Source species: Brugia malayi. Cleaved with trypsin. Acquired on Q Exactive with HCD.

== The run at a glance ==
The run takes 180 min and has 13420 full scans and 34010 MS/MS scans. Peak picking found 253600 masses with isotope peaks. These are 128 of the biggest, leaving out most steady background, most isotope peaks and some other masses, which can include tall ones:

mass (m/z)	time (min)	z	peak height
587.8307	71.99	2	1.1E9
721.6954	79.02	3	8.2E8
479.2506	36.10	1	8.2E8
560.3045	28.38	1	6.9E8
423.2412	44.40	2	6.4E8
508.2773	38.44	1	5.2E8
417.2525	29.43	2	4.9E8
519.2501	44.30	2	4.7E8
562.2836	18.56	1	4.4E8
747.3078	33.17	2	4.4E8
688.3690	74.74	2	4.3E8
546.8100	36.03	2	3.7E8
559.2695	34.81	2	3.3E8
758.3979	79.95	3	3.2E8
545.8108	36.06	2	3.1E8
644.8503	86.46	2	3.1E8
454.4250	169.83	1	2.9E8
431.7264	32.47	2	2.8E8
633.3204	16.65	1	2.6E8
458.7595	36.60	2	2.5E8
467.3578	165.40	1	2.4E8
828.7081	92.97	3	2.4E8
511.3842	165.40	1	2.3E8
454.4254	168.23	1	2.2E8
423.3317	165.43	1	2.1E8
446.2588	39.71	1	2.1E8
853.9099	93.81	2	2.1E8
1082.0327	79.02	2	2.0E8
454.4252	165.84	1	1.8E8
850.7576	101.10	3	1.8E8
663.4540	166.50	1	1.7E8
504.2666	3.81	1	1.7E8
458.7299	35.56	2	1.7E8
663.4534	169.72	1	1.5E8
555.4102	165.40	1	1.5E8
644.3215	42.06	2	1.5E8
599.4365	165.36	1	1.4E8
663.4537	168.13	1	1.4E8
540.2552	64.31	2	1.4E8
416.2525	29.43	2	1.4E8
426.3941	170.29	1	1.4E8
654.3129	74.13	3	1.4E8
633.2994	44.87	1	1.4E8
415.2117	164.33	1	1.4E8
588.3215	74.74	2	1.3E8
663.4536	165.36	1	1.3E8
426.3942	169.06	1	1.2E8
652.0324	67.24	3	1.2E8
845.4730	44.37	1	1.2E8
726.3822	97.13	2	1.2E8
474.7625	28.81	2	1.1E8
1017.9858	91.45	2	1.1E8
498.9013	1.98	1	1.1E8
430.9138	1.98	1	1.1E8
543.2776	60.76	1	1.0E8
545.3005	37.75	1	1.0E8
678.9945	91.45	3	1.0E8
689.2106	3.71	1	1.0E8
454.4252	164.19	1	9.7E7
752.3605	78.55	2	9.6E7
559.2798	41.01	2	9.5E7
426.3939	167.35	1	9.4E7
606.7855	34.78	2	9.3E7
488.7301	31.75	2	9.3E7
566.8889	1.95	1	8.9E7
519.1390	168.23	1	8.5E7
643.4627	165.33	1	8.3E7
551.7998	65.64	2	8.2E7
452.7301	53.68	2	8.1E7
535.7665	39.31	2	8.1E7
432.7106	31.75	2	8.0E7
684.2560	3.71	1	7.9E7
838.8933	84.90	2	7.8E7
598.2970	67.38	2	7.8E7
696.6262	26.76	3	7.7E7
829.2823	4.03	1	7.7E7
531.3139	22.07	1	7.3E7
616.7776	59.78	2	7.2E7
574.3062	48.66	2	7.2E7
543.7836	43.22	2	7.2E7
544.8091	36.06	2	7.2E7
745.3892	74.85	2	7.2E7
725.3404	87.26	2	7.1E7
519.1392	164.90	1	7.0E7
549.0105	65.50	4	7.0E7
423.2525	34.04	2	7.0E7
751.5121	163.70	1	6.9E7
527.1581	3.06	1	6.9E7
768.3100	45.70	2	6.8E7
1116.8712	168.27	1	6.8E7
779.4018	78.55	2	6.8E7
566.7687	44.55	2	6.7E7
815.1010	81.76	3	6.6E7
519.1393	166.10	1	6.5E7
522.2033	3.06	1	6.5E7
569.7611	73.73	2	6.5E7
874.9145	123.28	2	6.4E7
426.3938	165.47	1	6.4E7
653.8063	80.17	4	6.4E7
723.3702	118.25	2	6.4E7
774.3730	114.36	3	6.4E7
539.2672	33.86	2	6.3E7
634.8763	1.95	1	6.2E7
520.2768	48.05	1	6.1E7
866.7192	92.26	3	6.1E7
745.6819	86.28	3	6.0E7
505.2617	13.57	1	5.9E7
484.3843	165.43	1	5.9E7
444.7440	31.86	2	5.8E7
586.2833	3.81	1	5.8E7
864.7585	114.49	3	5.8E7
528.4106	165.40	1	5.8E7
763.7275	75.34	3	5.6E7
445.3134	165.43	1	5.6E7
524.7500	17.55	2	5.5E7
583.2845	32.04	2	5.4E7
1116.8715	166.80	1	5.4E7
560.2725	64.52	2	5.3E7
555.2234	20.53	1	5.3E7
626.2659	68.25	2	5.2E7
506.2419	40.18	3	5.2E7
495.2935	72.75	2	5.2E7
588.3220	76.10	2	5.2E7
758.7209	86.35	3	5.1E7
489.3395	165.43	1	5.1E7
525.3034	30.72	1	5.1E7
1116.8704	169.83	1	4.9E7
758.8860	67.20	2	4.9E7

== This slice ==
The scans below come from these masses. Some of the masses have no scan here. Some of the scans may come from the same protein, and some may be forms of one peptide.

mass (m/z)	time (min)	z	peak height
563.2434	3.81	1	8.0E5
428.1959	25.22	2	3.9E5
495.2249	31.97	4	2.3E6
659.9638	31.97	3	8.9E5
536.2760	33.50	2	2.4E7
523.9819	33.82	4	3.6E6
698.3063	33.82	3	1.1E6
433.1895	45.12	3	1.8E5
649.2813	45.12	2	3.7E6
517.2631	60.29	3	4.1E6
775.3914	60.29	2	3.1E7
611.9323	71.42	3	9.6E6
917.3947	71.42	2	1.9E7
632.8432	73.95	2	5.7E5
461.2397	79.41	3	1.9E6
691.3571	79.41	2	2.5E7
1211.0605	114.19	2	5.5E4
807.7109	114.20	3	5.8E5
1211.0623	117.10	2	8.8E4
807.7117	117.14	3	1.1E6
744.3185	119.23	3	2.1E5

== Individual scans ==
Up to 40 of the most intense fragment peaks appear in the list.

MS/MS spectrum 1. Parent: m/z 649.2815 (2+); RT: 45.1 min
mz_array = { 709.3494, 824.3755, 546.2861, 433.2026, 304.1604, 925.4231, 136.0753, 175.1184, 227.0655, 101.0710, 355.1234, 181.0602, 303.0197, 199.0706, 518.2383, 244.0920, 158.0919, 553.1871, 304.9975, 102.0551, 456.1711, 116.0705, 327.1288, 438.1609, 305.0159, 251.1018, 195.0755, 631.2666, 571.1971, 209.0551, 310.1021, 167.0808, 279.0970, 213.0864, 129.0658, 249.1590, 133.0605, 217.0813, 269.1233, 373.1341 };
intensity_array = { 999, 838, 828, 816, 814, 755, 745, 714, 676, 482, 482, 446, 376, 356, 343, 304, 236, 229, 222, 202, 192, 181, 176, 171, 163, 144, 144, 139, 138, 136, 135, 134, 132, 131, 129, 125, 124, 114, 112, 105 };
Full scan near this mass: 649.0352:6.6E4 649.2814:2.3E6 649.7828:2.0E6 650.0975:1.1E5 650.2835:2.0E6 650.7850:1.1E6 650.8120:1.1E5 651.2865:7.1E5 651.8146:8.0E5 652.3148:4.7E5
Proposed peptides:
* EDQTDYLEER (0.99)
Fragment assignments: [(709.3494, "y5"), (824.3755, "y6"), (546.2861, "y4"), (433.2026, "y3"), (304.1604, "y2"), (925.4231, "y7"), (136.0753, "immonium Y"), (175.1184, "y1"), (227.0655, "b2-18"), (101.0710, "immonium Q"), (355.1234, "b3-18"), (518.2383, "y8-18^2"), (244.0920, "internal DQ"), (158.0919, "y1-17"), (102.0551, "a1"), (456.1711, "b4-18"), (251.1018, "internal DY-28"), (571.1971, "b5-18"), (279.0970, "internal DY"), (217.0813, "a2"), (373.1341, "b3")]

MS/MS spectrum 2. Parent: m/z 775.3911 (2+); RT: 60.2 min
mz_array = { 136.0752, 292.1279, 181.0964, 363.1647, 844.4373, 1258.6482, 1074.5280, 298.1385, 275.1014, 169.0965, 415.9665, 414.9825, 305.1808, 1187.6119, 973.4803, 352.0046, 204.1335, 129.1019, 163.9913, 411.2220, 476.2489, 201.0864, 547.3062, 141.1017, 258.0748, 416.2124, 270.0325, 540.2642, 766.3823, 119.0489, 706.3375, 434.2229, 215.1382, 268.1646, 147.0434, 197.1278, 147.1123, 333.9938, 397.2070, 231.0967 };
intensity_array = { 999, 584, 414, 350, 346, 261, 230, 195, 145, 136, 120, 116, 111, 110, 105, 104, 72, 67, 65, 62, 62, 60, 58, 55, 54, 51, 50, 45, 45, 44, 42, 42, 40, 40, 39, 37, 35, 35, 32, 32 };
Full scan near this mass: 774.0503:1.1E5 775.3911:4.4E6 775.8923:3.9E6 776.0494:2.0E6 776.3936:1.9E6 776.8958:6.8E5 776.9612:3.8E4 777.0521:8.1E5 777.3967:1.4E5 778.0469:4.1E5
Proposed peptides:
* YQALTEPAELETGK (0.99)
Fragment assignments: [(136.0752, "immonium Y"), (292.1279, "b2"), (363.1647, "b3"), (844.4373, "y8"), (1258.6482, "y12"), (1074.5280, "y10"), (298.1385, "internal EPA"), (275.1014, "b2-17"), (169.0965, "internal PA"), (305.1808, "y3"), (1187.6119, "y11"), (973.4803, "y9"), (204.1335, "y2"), (129.1019, "y1-18"), (411.2220, "internal PAEL"), (476.2489, "b4"), (201.0864, "internal AE"), (547.3062, "y5"), (141.1017, "internal PA-28"), (416.2124, "y4-18"), (540.2642, "internal PAELE"), (766.3823, "precursor-18^2"), (706.3375, "b6"), (434.2229, "y4"), (215.1382, "internal LT"), (197.1278, "internal LT-18"), (147.1123, "y1"), (231.0967, "internal TE")]

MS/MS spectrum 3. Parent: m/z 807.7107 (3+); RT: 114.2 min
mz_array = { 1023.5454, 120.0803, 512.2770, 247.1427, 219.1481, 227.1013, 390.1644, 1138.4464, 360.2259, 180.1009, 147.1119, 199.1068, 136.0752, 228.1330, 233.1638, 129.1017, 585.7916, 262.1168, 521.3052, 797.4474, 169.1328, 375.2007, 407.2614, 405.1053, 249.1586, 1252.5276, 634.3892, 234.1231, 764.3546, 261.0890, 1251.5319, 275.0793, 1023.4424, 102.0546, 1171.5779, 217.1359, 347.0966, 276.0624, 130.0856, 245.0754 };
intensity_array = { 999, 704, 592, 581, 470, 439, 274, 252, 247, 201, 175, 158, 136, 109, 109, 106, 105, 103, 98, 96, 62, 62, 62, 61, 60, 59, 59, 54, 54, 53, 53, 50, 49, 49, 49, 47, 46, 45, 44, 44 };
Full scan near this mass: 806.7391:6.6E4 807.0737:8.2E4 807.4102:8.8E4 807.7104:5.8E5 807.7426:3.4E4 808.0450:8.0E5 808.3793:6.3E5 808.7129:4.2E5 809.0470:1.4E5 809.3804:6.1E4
Proposed peptides:
* VFIMENC(+57.02)DELM(+15.99)PEYLNFIK (0.99)
Fragment assignments: [(1023.5454, "y8"), (120.0803, "immonium F"), (512.2770, "y8^2"), (247.1427, "b2"), (219.1481, "a2"), (227.1013, "internal PE"), (390.1644, "internal ELM(+15.99)"), (1138.4464, "b9"), (360.2259, "b3"), (147.1119, "y1"), (199.1068, "internal PE-28"), (136.0752, "immonium Y"), (228.1330, "internal LN"), (129.1017, "y1-18"), (585.7916, "y9^2"), (262.1168, "internal NF"), (521.3052, "y4"), (797.4474, "y6"), (375.2007, "internal LNF"), (407.2614, "y3"), (405.1053, "internal C(+57.02)DE"), (1252.5276, "b10 iso1"), (634.3892, "y5"), (234.1231, "internal NF-28"), (764.3546, "internal PEYLNF"), (261.0890, "internal ME"), (1251.5319, "b10"), (275.0793, "internal NC(+57.02)"), (102.0546, "immonium E"), (276.0624, "internal C(+57.02)D"), (130.0856, "y1-17"), (245.0754, "internal DE")]

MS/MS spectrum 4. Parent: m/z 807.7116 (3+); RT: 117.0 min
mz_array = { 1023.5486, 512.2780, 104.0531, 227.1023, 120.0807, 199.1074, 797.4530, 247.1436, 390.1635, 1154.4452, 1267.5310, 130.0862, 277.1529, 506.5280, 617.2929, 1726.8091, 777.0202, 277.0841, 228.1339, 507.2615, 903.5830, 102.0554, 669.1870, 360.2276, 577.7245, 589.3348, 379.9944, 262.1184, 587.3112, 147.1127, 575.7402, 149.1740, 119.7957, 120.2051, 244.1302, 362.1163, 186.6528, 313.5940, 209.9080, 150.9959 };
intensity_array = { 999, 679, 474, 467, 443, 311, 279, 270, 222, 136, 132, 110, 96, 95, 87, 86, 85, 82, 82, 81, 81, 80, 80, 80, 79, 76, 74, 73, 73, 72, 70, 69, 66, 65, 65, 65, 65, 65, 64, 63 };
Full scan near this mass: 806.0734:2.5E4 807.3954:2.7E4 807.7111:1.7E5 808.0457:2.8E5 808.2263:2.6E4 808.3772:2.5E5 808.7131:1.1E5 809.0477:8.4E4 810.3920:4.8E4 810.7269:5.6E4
The same precursor as scan 3, but 3 min later. A modification may sit on another residue here, which would move the fragments between the two sites. The peaks in common include that scan's b2, b3, y1, y6, y8 and y8^2.
Proposed peptides:
* VFIM(+15.99)ENC(+57.02)DELMPEYLNFIK (0.90)
Fragment assignments: [(1023.5486, "y8"), (512.2780, "y8^2"), (104.0531, "immonium M"), (227.1023, "internal PE"), (120.0807, "immonium F"), (199.1074, "internal PE-28"), (797.4530, "y6"), (247.1436, "b2"), (390.1635, "internal PEY"), (1154.4452, "b9"), (1267.5310, "b10"), (130.0862, "y1-17"), (277.1529, "internal YL"), (617.2929, "internal PEYLN"), (277.0841, "internal M(+15.99)E"), (228.1339, "internal LN"), (507.2615, "b4"), (102.0554, "immonium E"), (360.2276, "b3"), (262.1184, "internal NF"), (147.1127, "y1")]

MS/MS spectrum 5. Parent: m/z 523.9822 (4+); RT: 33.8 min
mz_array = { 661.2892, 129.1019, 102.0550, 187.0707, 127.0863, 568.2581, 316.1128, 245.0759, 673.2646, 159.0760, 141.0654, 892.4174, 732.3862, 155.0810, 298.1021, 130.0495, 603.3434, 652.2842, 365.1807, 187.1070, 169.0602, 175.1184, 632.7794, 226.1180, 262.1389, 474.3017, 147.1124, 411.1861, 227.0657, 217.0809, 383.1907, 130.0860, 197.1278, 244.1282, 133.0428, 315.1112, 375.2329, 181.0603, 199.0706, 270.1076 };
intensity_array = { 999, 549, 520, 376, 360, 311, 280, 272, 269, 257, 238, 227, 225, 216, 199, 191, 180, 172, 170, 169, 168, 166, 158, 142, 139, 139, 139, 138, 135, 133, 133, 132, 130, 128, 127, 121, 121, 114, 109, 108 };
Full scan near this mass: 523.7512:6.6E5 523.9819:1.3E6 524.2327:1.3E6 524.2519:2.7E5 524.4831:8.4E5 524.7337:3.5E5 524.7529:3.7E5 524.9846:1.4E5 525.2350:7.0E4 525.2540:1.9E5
Proposed peptides:
* EGEIEDVGEDEEEDKKDK (0.90)
Fragment assignments: [(661.2892, "y11^2"), (129.1019, "y1-18"), (102.0550, "a1"), (187.0707, "b2"), (568.2581, "y9^2"), (316.1128, "b3"), (245.0759, "internal ED"), (673.2646, "b6"), (159.0760, "a2"), (298.1021, "b3-18"), (652.2842, "y11-18^2"), (187.1070, "y3-17^2"), (169.0602, "b2-18"), (632.7794, "y10^2"), (262.1389, "y2"), (147.1124, "y1"), (411.1861, "b4-18"), (227.0657, "internal ED-18"), (217.0809, "internal ED-28"), (130.0860, "y1-17"), (244.1282, "y2-18")]
Likely also present: GPC(+57.02)EEVTVR (2+, m/z 523.75): b2 155.0810, y1 175.1184, b3 315.1112, y3 375.2329, y4 474.3017, y5 603.3434, y6 732.3862, y7 892.4174

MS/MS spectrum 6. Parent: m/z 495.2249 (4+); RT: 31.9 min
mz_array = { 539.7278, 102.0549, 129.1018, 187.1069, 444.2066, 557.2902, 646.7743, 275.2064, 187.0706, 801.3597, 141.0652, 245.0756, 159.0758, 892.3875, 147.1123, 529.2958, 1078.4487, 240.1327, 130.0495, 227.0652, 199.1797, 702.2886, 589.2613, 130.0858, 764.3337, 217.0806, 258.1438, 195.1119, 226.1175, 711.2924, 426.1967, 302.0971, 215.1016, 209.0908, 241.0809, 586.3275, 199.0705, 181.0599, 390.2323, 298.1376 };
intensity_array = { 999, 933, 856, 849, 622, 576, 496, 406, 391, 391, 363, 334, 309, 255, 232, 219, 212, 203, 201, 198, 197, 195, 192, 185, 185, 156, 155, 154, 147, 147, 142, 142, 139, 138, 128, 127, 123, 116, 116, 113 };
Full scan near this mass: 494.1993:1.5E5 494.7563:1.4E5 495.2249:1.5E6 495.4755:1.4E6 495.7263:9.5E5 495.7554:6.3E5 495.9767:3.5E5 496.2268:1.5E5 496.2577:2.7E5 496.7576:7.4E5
Proposed peptides:
* KEGEIEDVGEDEEEDKK (0.99)
Fragment assignments: [(539.7278, "y9^2"), (102.0549, "immonium E"), (129.1018, "y1-18"), (187.1069, "y3-17^2"), (444.2066, "b4"), (557.2902, "b5"), (646.7743, "y11^2"), (275.2064, "y2"), (187.0706, "internal EG"), (801.3597, "b7"), (245.0756, "internal ED"), (159.0758, "internal EG-28"), (892.3875, "y7"), (147.1123, "y1"), (529.2958, "a5"), (1078.4487, "y9"), (240.1327, "b2-18"), (227.0652, "internal ED-18"), (702.2886, "y12-18^2"), (589.2613, "y10^2"), (130.0858, "y1-17"), (217.0806, "internal ED-28"), (258.1438, "b2"), (711.2924, "y12^2"), (426.1967, "b4-18"), (302.0971, "internal GED"), (215.1016, "internal DV"), (390.2323, "y3")]

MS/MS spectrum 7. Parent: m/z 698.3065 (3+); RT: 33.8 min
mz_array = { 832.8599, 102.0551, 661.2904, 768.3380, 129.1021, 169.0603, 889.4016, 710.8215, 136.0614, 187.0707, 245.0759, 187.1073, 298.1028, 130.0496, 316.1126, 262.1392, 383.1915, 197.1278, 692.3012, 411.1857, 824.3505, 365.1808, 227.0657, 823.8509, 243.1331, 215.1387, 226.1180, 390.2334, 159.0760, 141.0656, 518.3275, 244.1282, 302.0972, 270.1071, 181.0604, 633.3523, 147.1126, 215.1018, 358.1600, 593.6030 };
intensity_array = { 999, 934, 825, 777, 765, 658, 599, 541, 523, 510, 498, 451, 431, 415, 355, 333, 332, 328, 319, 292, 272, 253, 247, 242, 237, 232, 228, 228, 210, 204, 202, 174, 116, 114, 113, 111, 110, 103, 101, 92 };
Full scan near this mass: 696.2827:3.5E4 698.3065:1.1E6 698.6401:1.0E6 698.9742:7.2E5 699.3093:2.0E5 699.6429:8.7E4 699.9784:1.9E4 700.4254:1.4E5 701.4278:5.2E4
The same neutral mass as scan 5, in a different charge state and at about the same time. Recurring here: scan 5's b2, b3, y1, y2 and y11^2.
Proposed peptides:
* EGEIEDVGEDEEEDKKDK (0.99)
Fragment assignments: [(832.8599, "y14^2"), (102.0551, "a1"), (661.2904, "y11^2"), (768.3380, "y13^2"), (129.1021, "y1-18"), (169.0603, "b2-18"), (889.4016, "y15^2"), (710.8215, "y12^2"), (187.0707, "b2"), (245.0759, "internal ED"), (187.1073, "y3-17^2"), (298.1028, "b3-18"), (316.1126, "b3"), (262.1392, "y2"), (692.3012, "precursor-18^3"), (411.1857, "b4-18"), (824.3505, "y14-17^2"), (227.0657, "internal ED-18"), (823.8509, "y14-18^2"), (243.1331, "internal EI"), (215.1387, "internal EI-28"), (390.2334, "y3"), (159.0760, "a2"), (518.3275, "y4"), (244.1282, "y2-18"), (302.0972, "internal GED"), (633.3523, "y5"), (147.1126, "y1"), (215.1018, "internal DV"), (358.1600, "internal IED")]

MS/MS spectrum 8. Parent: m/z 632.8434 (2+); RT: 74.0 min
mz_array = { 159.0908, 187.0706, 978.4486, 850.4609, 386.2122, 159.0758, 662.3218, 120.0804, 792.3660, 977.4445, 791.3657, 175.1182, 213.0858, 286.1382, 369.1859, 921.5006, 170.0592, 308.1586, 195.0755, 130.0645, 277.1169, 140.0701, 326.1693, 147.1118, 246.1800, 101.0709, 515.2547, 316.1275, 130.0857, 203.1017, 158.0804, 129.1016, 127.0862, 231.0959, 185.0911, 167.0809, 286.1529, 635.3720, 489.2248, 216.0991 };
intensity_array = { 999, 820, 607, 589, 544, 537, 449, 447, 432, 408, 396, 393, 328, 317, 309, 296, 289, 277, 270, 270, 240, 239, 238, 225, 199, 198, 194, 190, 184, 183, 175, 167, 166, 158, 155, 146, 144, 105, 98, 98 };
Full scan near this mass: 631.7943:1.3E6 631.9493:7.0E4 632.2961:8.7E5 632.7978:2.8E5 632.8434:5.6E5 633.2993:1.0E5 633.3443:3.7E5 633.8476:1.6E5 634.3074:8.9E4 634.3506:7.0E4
Proposed peptides:
* ETLASQFEIVK (0.99)
Fragment assignments: [(850.4609, "y7"), (120.0804, "immonium F"), (213.0858, "b2-18"), (921.5006, "y8"), (326.1693, "b3-18"), (147.1118, "y1"), (246.1800, "y2"), (101.0709, "immonium Q"), (130.0857, "y1-17"), (203.1017, "a2"), (129.1016, "y1-18"), (231.0959, "b2"), (635.3720, "y5")]
Likely also present: DAVWEFEPNR (2+, m/z 631.79): y1 175.1182, b2 187.0706, b3 286.1382, y3 386.2122, y4 515.2547, y5 662.3218, y6 791.3657, y7 977.4445

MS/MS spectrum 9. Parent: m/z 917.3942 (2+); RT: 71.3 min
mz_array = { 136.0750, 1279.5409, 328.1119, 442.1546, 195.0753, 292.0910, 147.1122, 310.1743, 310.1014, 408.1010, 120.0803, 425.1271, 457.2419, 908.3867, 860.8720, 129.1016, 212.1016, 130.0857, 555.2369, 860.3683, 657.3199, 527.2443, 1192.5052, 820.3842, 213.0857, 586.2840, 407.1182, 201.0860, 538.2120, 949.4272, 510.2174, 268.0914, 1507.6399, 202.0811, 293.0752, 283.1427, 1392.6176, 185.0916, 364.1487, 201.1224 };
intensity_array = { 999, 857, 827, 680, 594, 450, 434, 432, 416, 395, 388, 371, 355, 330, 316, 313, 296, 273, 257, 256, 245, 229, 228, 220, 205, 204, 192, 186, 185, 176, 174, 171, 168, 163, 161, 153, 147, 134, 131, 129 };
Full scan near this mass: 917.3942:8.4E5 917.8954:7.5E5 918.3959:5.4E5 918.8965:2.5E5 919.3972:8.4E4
Proposed peptides:
* NPDDISNEEYAEFYK (0.99)
Fragment assignments: [(136.0750, "immonium Y"), (1279.5409, "y10"), (328.1119, "internal PDD"), (442.1546, "b4"), (195.0753, "b2-17"), (147.1122, "y1"), (310.1743, "y2"), (310.1014, "b3-17"), (120.0803, "immonium F"), (425.1271, "b4-17"), (457.2419, "y3"), (908.3867, "precursor-18^2"), (860.8720, "y14^2 iso1"), (129.1016, "y1-18"), (212.1016, "b2"), (130.0857, "y1-17"), (555.2369, "b5"), (860.3683, "y14^2"), (657.3199, "y5"), (527.2443, "a5"), (1192.5052, "y9"), (820.3842, "y6"), (213.0857, "internal PD"), (586.2840, "y4"), (201.0860, "internal AE"), (538.2120, "b5-17"), (949.4272, "y7"), (1507.6399, "y12"), (202.0811, "internal SN"), (1392.6176, "y11"), (185.0916, "internal PD-28"), (364.1487, "internal EYA"), (201.1224, "internal IS")]

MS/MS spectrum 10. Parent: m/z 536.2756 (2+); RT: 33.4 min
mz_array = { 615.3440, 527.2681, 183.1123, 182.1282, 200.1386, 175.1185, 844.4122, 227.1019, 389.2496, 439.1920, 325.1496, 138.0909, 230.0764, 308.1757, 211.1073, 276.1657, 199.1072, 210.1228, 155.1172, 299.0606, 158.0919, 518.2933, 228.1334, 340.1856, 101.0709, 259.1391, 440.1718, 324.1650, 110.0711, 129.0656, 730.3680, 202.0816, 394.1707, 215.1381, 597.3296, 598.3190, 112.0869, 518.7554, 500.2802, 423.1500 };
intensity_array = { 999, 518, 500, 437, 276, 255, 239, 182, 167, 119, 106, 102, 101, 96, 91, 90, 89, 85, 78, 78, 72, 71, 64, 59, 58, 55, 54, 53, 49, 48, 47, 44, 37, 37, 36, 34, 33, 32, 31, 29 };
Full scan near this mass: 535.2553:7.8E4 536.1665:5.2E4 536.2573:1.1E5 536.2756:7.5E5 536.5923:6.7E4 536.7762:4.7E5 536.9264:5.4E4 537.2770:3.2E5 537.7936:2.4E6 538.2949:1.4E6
Proposed peptides:
* QVNDPELTR (0.99)
Fragment assignments: [(615.3440, "y5"), (527.2681, "precursor-18^2"), (200.1386, "a2"), (175.1185, "y1"), (844.4122, "y7"), (227.1019, "internal PE"), (389.2496, "y3"), (439.1920, "b4-18"), (325.1496, "b3-17"), (230.0764, "internal ND"), (308.1757, "y5^2"), (211.1073, "b2-17"), (276.1657, "y2"), (199.1072, "internal PE-28"), (210.1228, "b2-18"), (158.0919, "y1-17"), (518.2933, "y4"), (228.1334, "b2"), (340.1856, "internal PEL"), (101.0709, "a1"), (259.1391, "y2-17"), (440.1718, "b4-17"), (324.1650, "b3-18"), (730.3680, "y6"), (202.0816, "internal ND-28"), (215.1381, "internal LT"), (597.3296, "y5-18"), (598.3190, "y5-17"), (112.0869, "immonium R-17"), (500.2802, "y4-18")]

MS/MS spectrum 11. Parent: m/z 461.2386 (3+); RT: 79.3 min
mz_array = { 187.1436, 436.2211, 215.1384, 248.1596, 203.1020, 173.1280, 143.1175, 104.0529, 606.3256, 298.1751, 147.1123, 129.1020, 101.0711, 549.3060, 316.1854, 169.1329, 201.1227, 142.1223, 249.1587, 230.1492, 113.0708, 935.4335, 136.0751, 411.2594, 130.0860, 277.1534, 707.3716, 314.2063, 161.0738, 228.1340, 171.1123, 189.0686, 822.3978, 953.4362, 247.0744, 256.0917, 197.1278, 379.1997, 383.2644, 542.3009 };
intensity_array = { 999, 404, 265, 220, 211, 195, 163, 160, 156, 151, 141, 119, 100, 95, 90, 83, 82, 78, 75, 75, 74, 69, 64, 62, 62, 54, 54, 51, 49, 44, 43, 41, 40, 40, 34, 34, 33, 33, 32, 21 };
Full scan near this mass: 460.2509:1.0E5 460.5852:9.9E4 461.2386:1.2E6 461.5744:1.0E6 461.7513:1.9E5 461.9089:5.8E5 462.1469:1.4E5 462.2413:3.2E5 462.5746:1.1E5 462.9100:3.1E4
Proposed peptides:
* TLTIMDTGIGMTK (0.99)
Fragment assignments: [(187.1436, "a2"), (436.2211, "y4"), (215.1384, "b2"), (248.1596, "y2"), (143.1175, "internal GI-28"), (104.0529, "immonium M"), (606.3256, "y6"), (298.1751, "b3-18"), (147.1123, "y1"), (129.1020, "y1-18"), (549.3060, "y5"), (316.1854, "b3"), (230.1492, "y2-18"), (935.4335, "y9-18"), (411.2594, "b4-18"), (130.0860, "y1-17"), (707.3716, "y7"), (161.0738, "internal GM-28"), (228.1340, "internal GIG"), (171.1123, "internal GI"), (189.0686, "internal GM"), (822.3978, "y8"), (953.4362, "y9"), (247.0744, "internal MD"), (197.1278, "b2-18"), (379.1997, "y3"), (542.3009, "b5-18")]

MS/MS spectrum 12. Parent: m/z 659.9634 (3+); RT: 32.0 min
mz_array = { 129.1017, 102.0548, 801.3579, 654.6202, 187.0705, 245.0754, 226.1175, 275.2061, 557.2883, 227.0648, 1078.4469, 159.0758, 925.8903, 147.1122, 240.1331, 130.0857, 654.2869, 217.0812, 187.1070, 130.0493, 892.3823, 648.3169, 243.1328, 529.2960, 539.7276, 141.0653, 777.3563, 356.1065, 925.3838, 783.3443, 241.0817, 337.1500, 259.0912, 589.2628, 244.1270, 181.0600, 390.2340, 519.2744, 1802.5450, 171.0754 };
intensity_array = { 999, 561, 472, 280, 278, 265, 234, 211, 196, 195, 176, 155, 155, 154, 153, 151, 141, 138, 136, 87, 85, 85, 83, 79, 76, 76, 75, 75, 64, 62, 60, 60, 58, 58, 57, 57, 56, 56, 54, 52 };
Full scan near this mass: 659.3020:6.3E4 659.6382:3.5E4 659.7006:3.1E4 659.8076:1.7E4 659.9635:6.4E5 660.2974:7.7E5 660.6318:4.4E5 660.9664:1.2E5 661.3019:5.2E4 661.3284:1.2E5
Same neutral mass as scan 6, at another charge and at about the same time. Recurring here: scan 6's b7, y1, y2, y3, y7, y9, y9^2 and y10^2.
Proposed peptides:
* KEGEIEDVGEDEEEDKK (0.99)
Fragment assignments: [(129.1017, "y1-18"), (102.0548, "immonium E"), (801.3579, "b7"), (654.6202, "precursor-17^3 iso1"), (275.2061, "y2"), (557.2883, "b5"), (1078.4469, "y9"), (147.1122, "y1"), (240.1331, "b2-18"), (130.0857, "y1-17"), (654.2869, "precursor-17^3"), (187.1070, "y3-17^2"), (892.3823, "y7"), (648.3169, "y5"), (529.2960, "a5"), (539.7276, "y9^2"), (777.3563, "y6"), (925.3838, "y16^2"), (783.3443, "b7-18"), (589.2628, "y10^2"), (390.2340, "y3"), (519.2744, "y4")]

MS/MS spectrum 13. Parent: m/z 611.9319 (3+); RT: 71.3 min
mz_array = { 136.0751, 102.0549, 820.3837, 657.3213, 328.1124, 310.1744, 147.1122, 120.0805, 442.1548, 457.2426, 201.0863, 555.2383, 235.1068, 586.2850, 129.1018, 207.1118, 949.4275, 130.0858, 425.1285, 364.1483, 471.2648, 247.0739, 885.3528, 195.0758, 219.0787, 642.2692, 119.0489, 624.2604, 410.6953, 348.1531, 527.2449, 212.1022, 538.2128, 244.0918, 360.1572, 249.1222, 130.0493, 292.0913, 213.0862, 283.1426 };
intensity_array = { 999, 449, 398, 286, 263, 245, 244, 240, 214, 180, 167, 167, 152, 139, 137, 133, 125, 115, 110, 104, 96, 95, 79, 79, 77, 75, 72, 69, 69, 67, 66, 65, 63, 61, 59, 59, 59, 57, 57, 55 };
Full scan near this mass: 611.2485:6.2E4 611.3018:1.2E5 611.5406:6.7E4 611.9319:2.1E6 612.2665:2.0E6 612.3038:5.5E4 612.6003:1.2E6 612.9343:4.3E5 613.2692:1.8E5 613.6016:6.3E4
Same neutral mass as scan 9, at another charge and at about the same time. Recurring here: that scan's b5, y1, y2, y3, y4, y5, y6 and y7.
Proposed peptides:
* NPDDISNEEYAEFYK (0.99)
Fragment assignments: [(136.0751, "immonium Y"), (102.0549, "immonium E"), (820.3837, "y6"), (657.3213, "y5"), (328.1124, "internal PDD"), (310.1744, "y2"), (147.1122, "y1"), (120.0805, "immonium F"), (442.1548, "b4"), (457.2426, "y3"), (201.0863, "internal AE"), (555.2383, "b5"), (235.1068, "internal YA"), (586.2850, "y4"), (129.1018, "y1-18"), (207.1118, "internal YA-28"), (949.4275, "y7"), (130.0858, "y1-17"), (425.1285, "b4-17"), (364.1483, "internal EYA"), (885.3528, "b8"), (195.0758, "b2-17"), (642.2692, "b6"), (624.2604, "b6-18"), (410.6953, "y6^2"), (348.1531, "internal AEF"), (527.2449, "a5"), (212.1022, "b2"), (538.2128, "b5-17"), (244.0918, "internal NE"), (213.0862, "internal PD")]

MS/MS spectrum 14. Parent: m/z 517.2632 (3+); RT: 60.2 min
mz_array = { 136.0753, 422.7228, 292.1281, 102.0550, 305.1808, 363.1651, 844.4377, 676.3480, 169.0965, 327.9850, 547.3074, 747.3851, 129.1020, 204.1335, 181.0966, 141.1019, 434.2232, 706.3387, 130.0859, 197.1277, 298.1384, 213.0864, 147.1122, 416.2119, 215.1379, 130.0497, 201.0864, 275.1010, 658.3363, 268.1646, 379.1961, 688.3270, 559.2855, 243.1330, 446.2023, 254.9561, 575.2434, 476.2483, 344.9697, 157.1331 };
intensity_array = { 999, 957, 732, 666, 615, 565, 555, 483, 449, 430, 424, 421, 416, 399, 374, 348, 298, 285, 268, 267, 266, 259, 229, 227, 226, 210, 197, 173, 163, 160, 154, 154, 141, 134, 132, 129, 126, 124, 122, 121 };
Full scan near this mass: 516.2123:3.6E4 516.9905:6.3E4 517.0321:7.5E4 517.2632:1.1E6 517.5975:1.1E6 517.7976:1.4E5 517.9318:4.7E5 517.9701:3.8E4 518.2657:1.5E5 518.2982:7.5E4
The same neutral mass as scan 2, in a different charge state and at about the same time. Shared peaks include that scan's b4, b6, y1, y2, y3, y4, y5 and y8.
Proposed peptides:
* YQALTEPAELETGK (0.99)
Fragment assignments: [(136.0753, "immonium Y"), (422.7228, "y8^2"), (292.1281, "b2"), (102.0550, "immonium E"), (305.1808, "y3"), (363.1651, "b3"), (844.4377, "y8"), (676.3480, "y6"), (169.0965, "internal PA"), (547.3074, "y5"), (747.3851, "y7"), (129.1020, "y1-18"), (204.1335, "y2"), (141.1019, "internal PA-28"), (434.2232, "y4"), (706.3387, "b6"), (130.0859, "y1-17"), (197.1277, "internal LT-18"), (298.1384, "internal EPA"), (147.1122, "y1"), (416.2119, "y4-18"), (215.1379, "internal LT"), (201.0864, "internal AE"), (275.1010, "b2-17"), (658.3363, "y6-18"), (688.3270, "b6-18"), (559.2855, "b5-18"), (243.1330, "internal EL"), (476.2483, "b4")]

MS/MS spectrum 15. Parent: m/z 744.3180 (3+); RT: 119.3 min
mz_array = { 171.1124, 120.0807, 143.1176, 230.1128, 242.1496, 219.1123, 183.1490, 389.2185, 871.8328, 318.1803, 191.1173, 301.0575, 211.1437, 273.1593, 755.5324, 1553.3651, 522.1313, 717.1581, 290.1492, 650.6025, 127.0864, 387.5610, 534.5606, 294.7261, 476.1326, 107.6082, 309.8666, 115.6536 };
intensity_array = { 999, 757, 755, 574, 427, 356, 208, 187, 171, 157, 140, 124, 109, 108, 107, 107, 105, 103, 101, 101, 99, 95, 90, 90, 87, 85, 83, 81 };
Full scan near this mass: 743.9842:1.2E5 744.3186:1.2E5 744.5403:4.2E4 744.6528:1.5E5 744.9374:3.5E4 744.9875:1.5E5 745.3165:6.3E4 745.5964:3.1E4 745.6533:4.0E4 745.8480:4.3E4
Proposed peptides: no confident match

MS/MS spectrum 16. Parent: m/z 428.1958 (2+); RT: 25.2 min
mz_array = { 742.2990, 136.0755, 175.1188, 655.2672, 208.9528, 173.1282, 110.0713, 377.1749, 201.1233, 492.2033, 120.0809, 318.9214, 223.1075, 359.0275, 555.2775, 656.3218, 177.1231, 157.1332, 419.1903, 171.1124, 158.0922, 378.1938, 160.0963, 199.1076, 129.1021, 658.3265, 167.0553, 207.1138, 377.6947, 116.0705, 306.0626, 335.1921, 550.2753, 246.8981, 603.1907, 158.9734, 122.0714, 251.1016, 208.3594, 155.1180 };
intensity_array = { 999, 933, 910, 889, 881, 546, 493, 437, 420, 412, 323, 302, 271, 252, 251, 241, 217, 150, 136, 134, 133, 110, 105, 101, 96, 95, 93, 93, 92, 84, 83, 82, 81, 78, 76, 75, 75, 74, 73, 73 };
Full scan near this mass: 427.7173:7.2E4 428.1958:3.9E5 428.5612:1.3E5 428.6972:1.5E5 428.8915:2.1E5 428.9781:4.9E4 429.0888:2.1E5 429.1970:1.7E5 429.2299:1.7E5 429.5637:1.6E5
Proposed peptides:
* LSYDSDR (0.90)
Fragment assignments: [(742.2990, "y6"), (136.0755, "immonium Y"), (175.1188, "y1"), (655.2672, "y5"), (173.1282, "a2"), (377.1749, "y3"), (201.1233, "b2"), (492.2033, "y4"), (223.1075, "internal SY-28"), (419.1903, "precursor-18^2"), (158.0922, "y1-17"), (251.1016, "internal SY")]

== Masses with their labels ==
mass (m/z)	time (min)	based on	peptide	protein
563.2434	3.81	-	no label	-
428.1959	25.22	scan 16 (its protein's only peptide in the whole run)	LSYDSDR	Uncharacterized protein (A0A4E9FU67) (rests on one peptide)
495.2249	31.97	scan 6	KEGEIEDVGEDEEEDKK	bma-hsp-90
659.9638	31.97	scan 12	KEGEIEDVGEDEEEDKK	bma-hsp-90
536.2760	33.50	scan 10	QVNDPELTR	bma-hsp-90
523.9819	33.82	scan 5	EGEIEDVGEDEEEDKKDK	bma-hsp-90
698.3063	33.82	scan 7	EGEIEDVGEDEEEDKKDK	bma-hsp-90
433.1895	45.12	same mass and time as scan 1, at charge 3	EDQTDYLEER	bma-hsp-90
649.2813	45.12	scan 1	EDQTDYLEER	bma-hsp-90
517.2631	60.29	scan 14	YQALTEPAELETGK	bma-hsp-90
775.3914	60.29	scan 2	YQALTEPAELETGK	bma-hsp-90
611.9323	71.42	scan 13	NPDDISNEEYAEFYK	bma-hsp-90
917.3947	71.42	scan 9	NPDDISNEEYAEFYK	bma-hsp-90
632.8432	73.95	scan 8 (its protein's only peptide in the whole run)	ETLASQFEIVK	legumain (A0A1I9GB24) (rests on one peptide)
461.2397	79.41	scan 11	TLTIMDTGIGMTK	bma-hsp-90
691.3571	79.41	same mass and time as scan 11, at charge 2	TLTIMDTGIGMTK	bma-hsp-90
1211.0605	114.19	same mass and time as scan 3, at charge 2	VFIMENC(+57.02)DELM(+15.99)PEYLNFIK	bma-hsp-90
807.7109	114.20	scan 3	VFIMENC(+57.02)DELM(+15.99)PEYLNFIK	bma-hsp-90
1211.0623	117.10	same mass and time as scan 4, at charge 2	VFIM(+15.99)ENC(+57.02)DELMPEYLNFIK	bma-hsp-90
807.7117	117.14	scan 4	VFIM(+15.99)ENC(+57.02)DELMPEYLNFIK	bma-hsp-90
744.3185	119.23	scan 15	no label	-

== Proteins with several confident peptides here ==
- Scans 1, 2, 3, 4, 5, 6, 7, 9, 10, 11, 12, 13 and 14: 8 peptides of Heat shock protein 90 (bma-hsp-90, A0A0H5S7Y7). These scans cover residues 51-64, 78-90, 164-172, 182-191, 237-255, 282-296 and 350-368 of its 717 residues.